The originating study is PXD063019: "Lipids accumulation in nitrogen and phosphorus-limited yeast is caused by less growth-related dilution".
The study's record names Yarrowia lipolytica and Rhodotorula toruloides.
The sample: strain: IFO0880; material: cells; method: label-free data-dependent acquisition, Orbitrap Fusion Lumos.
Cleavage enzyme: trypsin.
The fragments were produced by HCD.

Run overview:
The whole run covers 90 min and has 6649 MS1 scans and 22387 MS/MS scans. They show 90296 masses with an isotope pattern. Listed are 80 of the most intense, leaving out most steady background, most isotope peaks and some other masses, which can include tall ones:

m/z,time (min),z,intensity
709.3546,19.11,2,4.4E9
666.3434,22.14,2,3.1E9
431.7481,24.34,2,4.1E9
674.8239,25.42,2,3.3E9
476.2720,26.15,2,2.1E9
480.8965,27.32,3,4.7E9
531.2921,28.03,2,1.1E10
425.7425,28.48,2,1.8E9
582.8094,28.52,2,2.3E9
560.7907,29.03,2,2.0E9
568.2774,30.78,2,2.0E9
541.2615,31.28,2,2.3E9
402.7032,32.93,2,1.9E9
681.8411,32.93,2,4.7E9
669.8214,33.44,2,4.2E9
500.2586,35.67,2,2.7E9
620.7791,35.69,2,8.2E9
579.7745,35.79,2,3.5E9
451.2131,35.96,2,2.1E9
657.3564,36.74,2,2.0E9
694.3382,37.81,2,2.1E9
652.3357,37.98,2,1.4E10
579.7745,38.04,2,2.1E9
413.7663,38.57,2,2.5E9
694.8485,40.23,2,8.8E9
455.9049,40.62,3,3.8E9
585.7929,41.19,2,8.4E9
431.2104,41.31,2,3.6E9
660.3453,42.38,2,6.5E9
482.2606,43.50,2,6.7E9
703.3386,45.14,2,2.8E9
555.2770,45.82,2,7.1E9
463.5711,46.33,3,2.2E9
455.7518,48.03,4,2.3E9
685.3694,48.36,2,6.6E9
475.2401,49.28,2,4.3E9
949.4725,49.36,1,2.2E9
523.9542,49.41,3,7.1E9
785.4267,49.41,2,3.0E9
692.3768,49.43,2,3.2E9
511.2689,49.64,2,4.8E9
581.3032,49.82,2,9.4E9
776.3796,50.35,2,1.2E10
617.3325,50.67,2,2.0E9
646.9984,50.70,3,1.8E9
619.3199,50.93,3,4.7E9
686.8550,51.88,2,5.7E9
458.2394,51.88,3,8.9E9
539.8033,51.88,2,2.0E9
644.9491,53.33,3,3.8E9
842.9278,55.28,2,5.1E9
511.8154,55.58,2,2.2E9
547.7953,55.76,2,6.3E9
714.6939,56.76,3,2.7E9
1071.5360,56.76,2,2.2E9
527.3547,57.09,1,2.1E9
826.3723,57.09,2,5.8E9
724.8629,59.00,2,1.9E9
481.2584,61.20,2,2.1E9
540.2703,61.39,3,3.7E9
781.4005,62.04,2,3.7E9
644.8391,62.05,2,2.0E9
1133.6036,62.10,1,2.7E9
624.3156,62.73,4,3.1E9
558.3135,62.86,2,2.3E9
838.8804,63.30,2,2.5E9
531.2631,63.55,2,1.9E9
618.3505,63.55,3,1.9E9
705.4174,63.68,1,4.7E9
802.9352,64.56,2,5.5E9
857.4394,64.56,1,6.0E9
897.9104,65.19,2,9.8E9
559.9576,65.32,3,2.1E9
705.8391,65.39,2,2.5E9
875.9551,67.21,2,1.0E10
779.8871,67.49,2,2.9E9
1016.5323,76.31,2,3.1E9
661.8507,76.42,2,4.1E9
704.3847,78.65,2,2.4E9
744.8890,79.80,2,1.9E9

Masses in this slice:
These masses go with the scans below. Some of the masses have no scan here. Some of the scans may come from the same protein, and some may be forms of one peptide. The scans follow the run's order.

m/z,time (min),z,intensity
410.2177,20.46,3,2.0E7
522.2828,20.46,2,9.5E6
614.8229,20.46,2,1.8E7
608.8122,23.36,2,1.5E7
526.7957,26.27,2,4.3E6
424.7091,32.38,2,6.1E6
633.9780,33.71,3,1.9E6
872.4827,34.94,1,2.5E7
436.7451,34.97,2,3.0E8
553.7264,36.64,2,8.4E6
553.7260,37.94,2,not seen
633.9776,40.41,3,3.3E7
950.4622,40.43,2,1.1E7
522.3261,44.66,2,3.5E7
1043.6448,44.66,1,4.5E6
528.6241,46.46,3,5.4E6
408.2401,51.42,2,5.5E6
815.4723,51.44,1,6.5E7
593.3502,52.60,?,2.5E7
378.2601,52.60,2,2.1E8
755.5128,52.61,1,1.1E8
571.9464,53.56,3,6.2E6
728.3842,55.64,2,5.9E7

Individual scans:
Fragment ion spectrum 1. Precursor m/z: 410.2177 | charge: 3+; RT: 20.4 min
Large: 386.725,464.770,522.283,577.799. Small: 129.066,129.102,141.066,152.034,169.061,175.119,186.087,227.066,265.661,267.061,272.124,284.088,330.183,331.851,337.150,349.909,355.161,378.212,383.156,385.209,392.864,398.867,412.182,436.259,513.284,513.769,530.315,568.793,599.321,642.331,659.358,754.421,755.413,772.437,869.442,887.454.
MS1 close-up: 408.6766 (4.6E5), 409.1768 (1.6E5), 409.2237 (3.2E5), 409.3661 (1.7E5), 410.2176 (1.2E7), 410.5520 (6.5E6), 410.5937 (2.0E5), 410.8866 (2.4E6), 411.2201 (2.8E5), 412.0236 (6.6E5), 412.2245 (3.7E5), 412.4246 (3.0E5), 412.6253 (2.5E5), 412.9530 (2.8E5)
Peptide call: GQDGVIEQARR
ID confidence: firm, 99%
Alternatives: none
Annotated peaks:
522.28 → y9++
464.77 → y8++
386.73 → y6++
577.80 → y10-NH3++
169.06 → b2-NH3
642.33 → y5-NH3
186.09 → b2
175.12 → y1
755.41 → y6-NH3
330.18 → y5++
436.26 → y7++
513.28 → y4-NH3
385.21 → int. DGVI
265.66 → y4++
272.12 → int. DGV
513.77 → y9-NH3++
284.09 → b3-NH3
772.44 → y6
659.36 → y5
378.21 → y6-NH3++
530.32 → y4

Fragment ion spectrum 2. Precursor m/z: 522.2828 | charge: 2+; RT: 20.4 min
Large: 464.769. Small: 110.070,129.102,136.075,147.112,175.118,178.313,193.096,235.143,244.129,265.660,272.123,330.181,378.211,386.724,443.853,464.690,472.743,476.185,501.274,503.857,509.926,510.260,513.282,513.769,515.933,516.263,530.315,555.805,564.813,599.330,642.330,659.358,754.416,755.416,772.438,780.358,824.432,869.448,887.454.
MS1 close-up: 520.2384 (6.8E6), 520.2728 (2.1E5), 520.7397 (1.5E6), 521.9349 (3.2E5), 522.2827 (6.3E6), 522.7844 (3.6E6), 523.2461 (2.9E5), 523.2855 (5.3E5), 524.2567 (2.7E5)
Relative to scan 1, the neutral mass is about 185.08 Da lighter. The two peak together, so the shorter may have broken off the longer in the ion source. Shared peaks include that scan's y1, y4, y4++, y5, y5++, y6, y6++ and y8++.
Peptide call: DGVIEQARR
ID confidence: firm, 99%
Alternatives: none
Annotated peaks:
464.77 → y8++
513.77 → precursor-NH3++
513.28 → precursor-H2O++
175.12 → y1
272.12 → b3
642.33 → y5-NH3
755.42 → y6-NH3
869.45 → b8
386.72 → y6++
265.66 → y4++
659.36 → y5
772.44 → y6
378.21 → y6-NH3++
330.18 → y5++
244.13 → a3
530.32 → y4

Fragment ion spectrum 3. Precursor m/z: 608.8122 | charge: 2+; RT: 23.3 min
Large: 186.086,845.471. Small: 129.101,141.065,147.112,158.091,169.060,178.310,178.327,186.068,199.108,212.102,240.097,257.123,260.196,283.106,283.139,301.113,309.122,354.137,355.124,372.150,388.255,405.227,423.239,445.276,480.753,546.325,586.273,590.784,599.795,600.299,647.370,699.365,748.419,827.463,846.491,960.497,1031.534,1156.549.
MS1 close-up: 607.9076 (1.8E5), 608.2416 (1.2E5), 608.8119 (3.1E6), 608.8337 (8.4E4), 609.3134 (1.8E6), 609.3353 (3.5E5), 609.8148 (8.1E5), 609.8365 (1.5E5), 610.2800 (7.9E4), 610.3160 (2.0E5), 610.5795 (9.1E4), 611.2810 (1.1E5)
Peptide call: ANADPTTTGQLK
ID confidence: firm, 99%
Alternatives: none
Annotated peaks:
845.47 → y8
186.09 → b2
960.50 → y9
1031.53 → y10
423.24 → y8++
372.15 → b4
257.12 → b3
169.06 → b2-NH3
355.12 → b4-NH3
647.37 → y6
748.42 → y7
827.46 → y8-H2O
240.10 → b3-NH3
546.33 → y5
158.09 → a2
445.28 → y4
301.11 → int. NAD
260.20 → y2
600.30 → precursor-NH3++
147.11 → y1
480.75 → y9++
354.14 → b4-H2O
129.10 → y1-H2O
199.11 → int. PT
388.26 → y3

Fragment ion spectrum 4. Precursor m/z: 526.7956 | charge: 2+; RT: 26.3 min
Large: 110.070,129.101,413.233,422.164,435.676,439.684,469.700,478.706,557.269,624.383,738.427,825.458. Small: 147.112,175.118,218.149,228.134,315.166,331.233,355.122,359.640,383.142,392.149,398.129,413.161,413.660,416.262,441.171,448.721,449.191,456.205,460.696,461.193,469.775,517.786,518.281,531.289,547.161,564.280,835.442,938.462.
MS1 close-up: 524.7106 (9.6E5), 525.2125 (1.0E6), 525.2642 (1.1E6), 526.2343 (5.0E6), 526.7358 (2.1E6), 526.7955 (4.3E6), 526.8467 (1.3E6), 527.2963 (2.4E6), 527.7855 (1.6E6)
Peptide call: GGISNVGHIAK
ID confidence: firm, 99%
Alternatives: none
Annotated peaks:
825.46 → y8
738.43 → y7
110.07 → immonium H
413.23 → y8++
624.38 → y6
129.10 → y1-H2O
518.28 → precursor-NH3++
147.11 → y1
218.15 → y2
517.79 → precursor-H2O++
469.78 → y9++
228.13 → b3
315.17 → b4
835.44 → b9
331.23 → y3

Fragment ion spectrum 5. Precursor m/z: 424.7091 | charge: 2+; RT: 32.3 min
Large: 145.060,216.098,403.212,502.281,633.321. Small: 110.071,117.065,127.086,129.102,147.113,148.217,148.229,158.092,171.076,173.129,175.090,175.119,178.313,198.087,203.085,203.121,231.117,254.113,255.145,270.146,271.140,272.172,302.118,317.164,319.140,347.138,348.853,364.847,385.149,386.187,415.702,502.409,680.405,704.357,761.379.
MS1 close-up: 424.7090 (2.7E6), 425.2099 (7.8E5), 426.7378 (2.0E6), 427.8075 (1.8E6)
Peptide call: SGAMVMPR
ID confidence: firm, 99%
Alternatives: none
Annotated peaks:
502.28 → y4
633.32 → y5
403.21 → y3
216.10 → b3
145.06 → b2
704.36 → y6
272.17 → y2
175.12 → y1
255.15 → y2-NH3
761.38 → y7
175.09 → int. AM-CO
347.14 → b4
117.07 → a2
203.12 → int. MV-CO
317.16 → y5++
203.09 → int. AM
386.19 → y3-NH3
415.70 → precursor-H2O++
231.12 → int. MV
198.09 → b3-H2O
158.09 → y1-NH3

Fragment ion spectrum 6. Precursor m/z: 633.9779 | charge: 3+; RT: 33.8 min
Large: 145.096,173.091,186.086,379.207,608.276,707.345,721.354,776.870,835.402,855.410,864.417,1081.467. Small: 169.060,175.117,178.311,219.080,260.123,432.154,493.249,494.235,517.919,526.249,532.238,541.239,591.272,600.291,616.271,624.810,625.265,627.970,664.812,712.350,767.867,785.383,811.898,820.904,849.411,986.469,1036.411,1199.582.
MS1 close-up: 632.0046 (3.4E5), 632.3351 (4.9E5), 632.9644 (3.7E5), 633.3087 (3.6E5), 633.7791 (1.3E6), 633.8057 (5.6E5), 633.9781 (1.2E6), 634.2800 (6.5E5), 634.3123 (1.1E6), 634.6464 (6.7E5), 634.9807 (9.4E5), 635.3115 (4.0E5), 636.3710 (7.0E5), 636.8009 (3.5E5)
Peptide call: TASAQLEGGVHGLH[+15.9949]SYEK
ID confidence: fair, 70%
Alternatives: none
Annotated peaks:
864.42 → y16++
145.10 → a2
721.35 → y13++
173.09 → b2
855.41 → y16-H2O++
776.87 → y14-NH3++
820.90 → y15++
785.38 → y14++
627.97 → precursor-H2O+++
664.81 → y12++
600.29 → y11++
811.90 → y15-H2O++
712.35 → y13-H2O++
986.47 → y8
849.41 → y7
526.25 → y4
260.12 → b3
1199.58 → y11

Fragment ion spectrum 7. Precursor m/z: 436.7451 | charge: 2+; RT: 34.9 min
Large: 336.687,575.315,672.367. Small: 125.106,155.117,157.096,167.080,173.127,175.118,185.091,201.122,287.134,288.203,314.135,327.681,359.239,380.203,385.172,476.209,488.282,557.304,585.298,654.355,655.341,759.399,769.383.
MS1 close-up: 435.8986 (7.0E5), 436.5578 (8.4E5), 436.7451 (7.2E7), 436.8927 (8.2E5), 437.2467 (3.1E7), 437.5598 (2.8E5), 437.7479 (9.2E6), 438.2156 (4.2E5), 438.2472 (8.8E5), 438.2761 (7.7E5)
Peptide call: LSPSEALR
ID confidence: firm, 99%
Alternatives: none
Annotated peaks:
336.69 → y6++
672.37 → y6
575.32 → y5
173.13 → a2
488.28 → y4
201.12 → b2
759.40 → y7
359.24 → y3
380.20 → y7++
185.09 → int. SP
157.10 → int. SP-CO
175.12 → y1
327.68 → y6-H2O++
557.30 → y5-H2O
654.36 → y6-H2O
385.17 → int. PSEA
167.08 → int. SP-H2O
314.14 → int. PSE
288.20 → y2
655.34 → y6-NH3

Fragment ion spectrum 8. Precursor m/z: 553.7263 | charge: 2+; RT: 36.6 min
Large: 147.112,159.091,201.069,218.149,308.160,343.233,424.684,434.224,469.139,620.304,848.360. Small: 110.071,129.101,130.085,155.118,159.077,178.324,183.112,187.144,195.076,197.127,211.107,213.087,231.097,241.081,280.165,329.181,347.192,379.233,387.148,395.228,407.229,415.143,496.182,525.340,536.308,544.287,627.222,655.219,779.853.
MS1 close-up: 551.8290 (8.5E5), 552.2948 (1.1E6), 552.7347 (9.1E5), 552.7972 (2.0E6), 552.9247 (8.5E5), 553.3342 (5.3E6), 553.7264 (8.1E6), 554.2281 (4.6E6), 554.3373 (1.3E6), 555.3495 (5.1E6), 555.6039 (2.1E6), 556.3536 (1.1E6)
Peptide call: EEC[+125.0477]WSEAK
ID confidence: firm, 99%
Alternatives: none
Annotated peaks:
434.22 → y4
620.30 → y5
848.36 → y6
159.09 → immonium W
218.15 → y2
424.68 → y6++
147.11 → y1
469.14 → b3-H2O
231.10 → a2
129.10 → y1-H2O
241.08 → b2-H2O
347.19 → y3
415.14 → int. C[+125.0477]W
387.15 → int. C[+125.0477]W-CO
329.18 → y3-H2O
130.09 → y1-NH3
655.22 → b4-H2O

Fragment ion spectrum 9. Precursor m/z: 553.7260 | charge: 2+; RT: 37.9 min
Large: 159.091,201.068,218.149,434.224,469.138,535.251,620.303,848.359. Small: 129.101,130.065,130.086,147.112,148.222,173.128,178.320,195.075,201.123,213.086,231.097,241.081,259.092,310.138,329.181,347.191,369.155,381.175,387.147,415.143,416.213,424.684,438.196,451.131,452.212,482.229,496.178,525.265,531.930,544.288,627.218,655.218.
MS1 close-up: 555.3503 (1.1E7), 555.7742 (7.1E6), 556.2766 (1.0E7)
The same precursor as scan 8. Shared peaks include scan 8's y1, y2, y3, y4, y5, y6 and y6++.
Peptide call: EEC[+125.0477]WSEAK
ID confidence: firm, 99%
Alternatives: none
Annotated peaks:
434.22 → y4
620.30 → y5
848.36 → y6
159.09 → immonium W
469.14 → b3-H2O
218.15 → y2
424.68 → y6++
241.08 → b2-H2O
231.10 → a2
147.11 → y1
347.19 → y3
415.14 → int. C[+125.0477]W
387.15 → int. C[+125.0477]W-CO
329.18 → y3-H2O
129.10 → y1-H2O
130.09 → y1-NH3
259.09 → b2
655.22 → b4-H2O
201.12 → y2-NH3
416.21 → y4-H2O

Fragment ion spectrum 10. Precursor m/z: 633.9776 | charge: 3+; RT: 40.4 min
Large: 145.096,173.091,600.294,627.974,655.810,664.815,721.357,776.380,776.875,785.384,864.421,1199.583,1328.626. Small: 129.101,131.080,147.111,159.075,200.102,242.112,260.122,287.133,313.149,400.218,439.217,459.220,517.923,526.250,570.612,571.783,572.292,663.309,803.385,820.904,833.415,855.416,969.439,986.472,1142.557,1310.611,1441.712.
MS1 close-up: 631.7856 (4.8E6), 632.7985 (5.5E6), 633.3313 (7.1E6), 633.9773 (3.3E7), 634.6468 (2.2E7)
Peptide call: TASAQLEGGVH[+15.9949]GLHSYEK
ID confidence: good, 90%
Alternatives: none
Annotated peaks:
600.29 → y11++
864.42 → y16++
721.36 → y13++
145.10 → a2
655.81 → y12-H2O++
776.88 → y14-NH3++
1199.58 → y11
173.09 → b2
664.82 → y12++
1328.63 → y12
627.97 → precursor-H2O+++
785.38 → y14++
526.25 → y4
571.78 → y10++
820.90 → y15++
663.31 → y5
287.13 → int. SAQ
313.15 → b4-H2O
260.12 → b3
242.11 → b3-H2O
986.47 → y8
159.08 → int. AS
147.11 → y1
200.10 → int. AQ
1441.71 → y13
855.42 → y16-H2O++
1142.56 → y10
833.42 → y7
129.10 → y1-H2O
439.22 → y3
131.08 → int. AS-CO
1310.61 → y12-H2O
969.44 → y8-NH3
400.22 → int. SAQL
459.22 → b5

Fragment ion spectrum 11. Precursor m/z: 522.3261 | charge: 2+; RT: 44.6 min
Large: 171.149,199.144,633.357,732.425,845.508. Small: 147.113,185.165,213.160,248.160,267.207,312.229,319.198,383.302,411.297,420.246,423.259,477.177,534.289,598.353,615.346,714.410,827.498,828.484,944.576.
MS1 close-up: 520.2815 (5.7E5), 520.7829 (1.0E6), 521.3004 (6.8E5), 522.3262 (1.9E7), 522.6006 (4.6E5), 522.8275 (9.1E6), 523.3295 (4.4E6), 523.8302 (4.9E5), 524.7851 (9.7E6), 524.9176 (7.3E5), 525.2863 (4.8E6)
Peptide call: VVLVVNTATK
ID confidence: firm, 99%
Alternatives: none
Annotated peaks:
845.51 → y8
171.15 → a2
633.36 → y6
732.43 → y7
199.14 → b2
312.23 → b3
185.17 → int. VL-CO
534.29 → y5
213.16 → int. VL
944.58 → y9
423.26 → y8++
411.30 → b4
420.25 → y4
827.50 → y8-H2O
248.16 → y2
383.30 → a4
319.20 → y3
147.11 → y1
828.48 → y8-NH3
615.35 → y6-H2O
714.41 → y7-H2O

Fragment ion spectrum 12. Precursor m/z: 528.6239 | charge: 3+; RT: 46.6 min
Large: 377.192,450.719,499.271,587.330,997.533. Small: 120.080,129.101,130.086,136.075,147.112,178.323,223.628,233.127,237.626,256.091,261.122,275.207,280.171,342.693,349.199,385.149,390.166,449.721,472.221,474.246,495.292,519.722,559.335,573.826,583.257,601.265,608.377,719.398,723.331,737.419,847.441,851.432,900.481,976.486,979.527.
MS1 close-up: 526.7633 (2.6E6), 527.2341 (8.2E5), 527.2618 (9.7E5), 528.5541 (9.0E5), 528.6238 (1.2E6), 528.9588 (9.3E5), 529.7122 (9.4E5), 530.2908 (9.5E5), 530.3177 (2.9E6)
Peptide call: RGYPIPYELGYKK
ID confidence: firm, 99%
Alternatives: none
Annotated peaks:
377.19 → b3
997.53 → y8
587.33 → b5
499.27 → y8++
559.34 → a5
900.48 → y7
737.42 → y6
608.38 → y5
495.29 → y4
237.63 → b4++
390.17 → int. PYE
129.10 → y1-H2O
474.25 → b4
233.13 → int. YP-CO
261.12 → int. YP
147.11 → y1
136.08 → immonium Y
976.49 → b8
342.69 → b6++
723.33 → int. PYELGY
349.20 → a3
275.21 → y2
847.44 → b7
979.53 → y8-H2O
130.09 → y1-NH3

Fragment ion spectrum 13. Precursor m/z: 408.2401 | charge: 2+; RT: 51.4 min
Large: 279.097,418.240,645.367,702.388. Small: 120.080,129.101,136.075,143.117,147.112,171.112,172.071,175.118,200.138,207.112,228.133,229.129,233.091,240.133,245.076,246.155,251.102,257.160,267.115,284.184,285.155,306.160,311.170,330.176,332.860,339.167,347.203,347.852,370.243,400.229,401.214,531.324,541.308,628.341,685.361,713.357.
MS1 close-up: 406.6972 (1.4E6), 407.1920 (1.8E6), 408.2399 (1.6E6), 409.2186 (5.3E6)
Peptide call: LGNLKDR
ID confidence: good, 85%
Alternatives: none
Annotated peaks:
702.39 → y6
418.24 → y3
645.37 → y5
285.16 → b3
531.32 → y4
685.36 → y6-NH3
171.11 → b2
175.12 → y1
200.14 → int. NL-CO
143.12 → a2
628.34 → y5-NH3
228.13 → int. NL
172.07 → int. GN
257.16 → a3
401.21 → y3-NH3
400.23 → y3-H2O

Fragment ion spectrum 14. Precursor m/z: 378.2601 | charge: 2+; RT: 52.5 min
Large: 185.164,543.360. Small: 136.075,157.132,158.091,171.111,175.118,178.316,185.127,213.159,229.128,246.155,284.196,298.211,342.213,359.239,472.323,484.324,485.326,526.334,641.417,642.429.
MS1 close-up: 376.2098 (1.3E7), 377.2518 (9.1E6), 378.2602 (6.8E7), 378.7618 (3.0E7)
Peptide call: LVALLAR
ID confidence: good, 95%
Alternatives: none
Annotated peaks:
543.36 → y5
185.16 → a2
642.43 → y6
213.16 → b2
472.32 → y4
359.24 → y3
175.12 → y1
229.13 → y2-NH3
284.20 → b3
342.21 → y3-NH3
185.13 → int. AL
246.16 → y2
298.21 → int. ALL
157.13 → int. AL-CO
158.09 → y1-NH3
526.33 → y5-NH3
171.11 → int. VA

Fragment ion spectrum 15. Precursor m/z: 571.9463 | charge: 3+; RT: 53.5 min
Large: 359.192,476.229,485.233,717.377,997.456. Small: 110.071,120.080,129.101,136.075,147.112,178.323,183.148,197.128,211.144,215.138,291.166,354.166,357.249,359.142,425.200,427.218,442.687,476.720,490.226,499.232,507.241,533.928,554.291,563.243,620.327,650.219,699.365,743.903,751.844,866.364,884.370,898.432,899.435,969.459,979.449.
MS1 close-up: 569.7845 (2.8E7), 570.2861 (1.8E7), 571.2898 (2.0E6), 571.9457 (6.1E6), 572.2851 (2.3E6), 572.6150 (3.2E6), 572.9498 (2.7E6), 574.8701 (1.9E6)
Peptide call: EKHGFC[+125.0477]GIPITDSGK
ID confidence: good, 90%
Alternatives: none
Annotated peaks:
717.38 → y7
359.19 → y7++
997.46 → b8
507.24 → y5
884.37 → b7
979.45 → b8-H2O
499.23 → b8++
291.17 → y3
183.15 → int. IP-CO
490.23 → b8-H2O++
866.36 → b7-H2O
215.14 → int. IT
620.33 → y6
699.37 → y7-H2O
120.08 → immonium F
197.13 → int. IT-H2O
211.14 → int. IP
969.46 → a8
147.11 → y1
427.22 → int. PITD
129.10 → y1-H2O
442.69 → b7++
110.07 → immonium H

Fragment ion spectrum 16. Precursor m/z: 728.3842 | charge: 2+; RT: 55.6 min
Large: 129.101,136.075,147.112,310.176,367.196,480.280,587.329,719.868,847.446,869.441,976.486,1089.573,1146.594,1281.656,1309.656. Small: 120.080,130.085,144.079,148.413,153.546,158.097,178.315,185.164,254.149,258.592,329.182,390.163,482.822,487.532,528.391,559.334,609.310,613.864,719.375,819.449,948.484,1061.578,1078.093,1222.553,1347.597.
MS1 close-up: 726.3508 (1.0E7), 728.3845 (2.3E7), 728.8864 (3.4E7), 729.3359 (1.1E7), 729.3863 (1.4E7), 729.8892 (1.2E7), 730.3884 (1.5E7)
Compared with scan 12, the neutral mass is about 128.10 Da lighter. Recurring here: scan 12's b5, b7, b8 and y1. Shifted by that mass: that scan's y4 to 367.20 (y3 here), y5 to 480.28 (y4 here), y8 to 869.44 (y7 here).
Peptide call: RGYPIPYELGYK
ID confidence: firm, 99%
Alternatives: none
Annotated peaks:
587.33 → b5
1146.59 → b10
976.49 → b8
869.44 → y7
136.08 → immonium Y
367.20 → y3
480.28 → y4
1309.66 → b11
147.11 → y1
1281.66 → y11-H2O
310.18 → y2
129.10 → y1-H2O
719.87 → precursor-NH3++
847.45 → b7
1089.57 → b9
130.09 → y1-NH3
559.33 → a5
719.38 → precursor-H2O++
390.16 → int. PYE
1061.58 → a9
819.45 → a7

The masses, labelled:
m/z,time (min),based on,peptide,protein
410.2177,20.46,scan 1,GQDGVIEQARR,Small subunit of acetolactate synthase-domain containing protein (A0A0K3CMP7)
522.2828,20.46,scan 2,DGVIEQARR,Small subunit of acetolactate synthase-domain containing protein (A0A0K3CMP7)
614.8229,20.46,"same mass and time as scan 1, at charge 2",GQDGVIEQARR,Small subunit of acetolactate synthase-domain containing protein (A0A0K3CMP7)
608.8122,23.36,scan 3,ANADPTTTGQLK,Uncharacterized protein (A0A0K3CDT8)
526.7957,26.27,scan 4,GGISNVGHIAK,Inosine-5'-monophosphate dehydrogenase (A0A0K3CAJ2)
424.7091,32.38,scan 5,SGAMVMPR,Small subunit of acetolactate synthase-domain containing protein (A0A0K3CMP7)
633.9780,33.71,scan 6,TASAQLEGGVHGLH[+15.9949]SYEK (uncertain),"Inosine-5'-monophosphate dehydrogenase (A0A0K3CAJ2), if the peptide is right"
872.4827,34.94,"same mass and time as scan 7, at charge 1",LSPSEALR,Small subunit of acetolactate synthase-domain containing protein (A0A0K3CMP7)
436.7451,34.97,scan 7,LSPSEALR,Small subunit of acetolactate synthase-domain containing protein (A0A0K3CMP7)
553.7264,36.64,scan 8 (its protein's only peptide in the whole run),EEC[+125.0477]WSEAK,BY PROTMAP: gi|472587002|gb|EMS24501.1| TPR domain containing protein [Rhodosporidium toruloides NP11] gi|647394813|emb|CDR36047.1| RHTO0S01e13014g1_1 [Rhodosporidium toruloides] (A0A0K3C8W1) (rests on one peptide)
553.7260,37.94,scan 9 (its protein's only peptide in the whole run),EEC[+125.0477]WSEAK,BY PROTMAP: gi|472587002|gb|EMS24501.1| TPR domain containing protein [Rhodosporidium toruloides NP11] gi|647394813|emb|CDR36047.1| RHTO0S01e13014g1_1 [Rhodosporidium toruloides] (A0A0K3C8W1) (rests on one peptide)
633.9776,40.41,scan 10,TASAQLEGGVH[+15.9949]GLHSYEK,Inosine-5'-monophosphate dehydrogenase (A0A0K3CAJ2)
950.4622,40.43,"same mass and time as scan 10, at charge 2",TASAQLEGGVH[+15.9949]GLHSYEK,Inosine-5'-monophosphate dehydrogenase (A0A0K3CAJ2)
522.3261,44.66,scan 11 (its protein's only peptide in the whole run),VVLVVNTATK,Trehalase (A0A0K3C663) (rests on one peptide)
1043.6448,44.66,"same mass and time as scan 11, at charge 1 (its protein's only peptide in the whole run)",VVLVVNTATK,Trehalase (A0A0K3C663) (rests on one peptide)
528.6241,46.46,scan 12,RGYPIPYELGYKK,"Alpha-1,3/1,6-mannosyltransferase ALG2 (A0A2S9ZZR1)"
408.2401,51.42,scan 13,LGNLKDR,Uncharacterized protein (A0A0K3CDT8)
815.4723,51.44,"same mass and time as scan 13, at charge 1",LGNLKDR,Uncharacterized protein (A0A0K3CDT8)
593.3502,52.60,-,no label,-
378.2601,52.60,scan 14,LVALLAR,Inosine-5'-monophosphate dehydrogenase (A0A0K3CAJ2)
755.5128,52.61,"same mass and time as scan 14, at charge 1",LVALLAR,Inosine-5'-monophosphate dehydrogenase (A0A0K3CAJ2)
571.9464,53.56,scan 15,EKHGFC[+125.0477]GIPITDSGK,Inosine-5'-monophosphate dehydrogenase (A0A0K3CAJ2)
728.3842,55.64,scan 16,RGYPIPYELGYK,"Alpha-1,3/1,6-mannosyltransferase ALG2 (A0A2S9ZZR1)"

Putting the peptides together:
- Scans 1, 2, 5 and 7: 4 peptides of Small subunit of acetolactate synthase-domain containing protein (FGENESH: predicted gene_11.97, A0A0K3CMP7). These scans cover residues 157-167, 255-262 and 319-326 of its 357 residues.
- Scans 3 and 13: 2 peptides of Uncharacterized protein (FGENESH: predicted gene_7.135, A0A0K3CDT8). These scans cover residues 44-50 and 285-296 of its 393 residues.
- Scans 4, 10, 14 and 15: 4 peptides of Inosine-5'-monophosphate dehydrogenase (FGENESH: predicted gene_1.27, A0A0K3CAJ2). These scans cover residues 142-156, 222-228, 370-380 and 511-528 of its 532 residues. Scan 6 may belong here too.
- Scans 12 and 16: 2 peptides of Alpha-1,3/1,6-mannosyltransferase ALG2 (AAT19DRAFT_10095, A0A2S9ZZR1). These scans cover residues 550-562 of its 592 residues.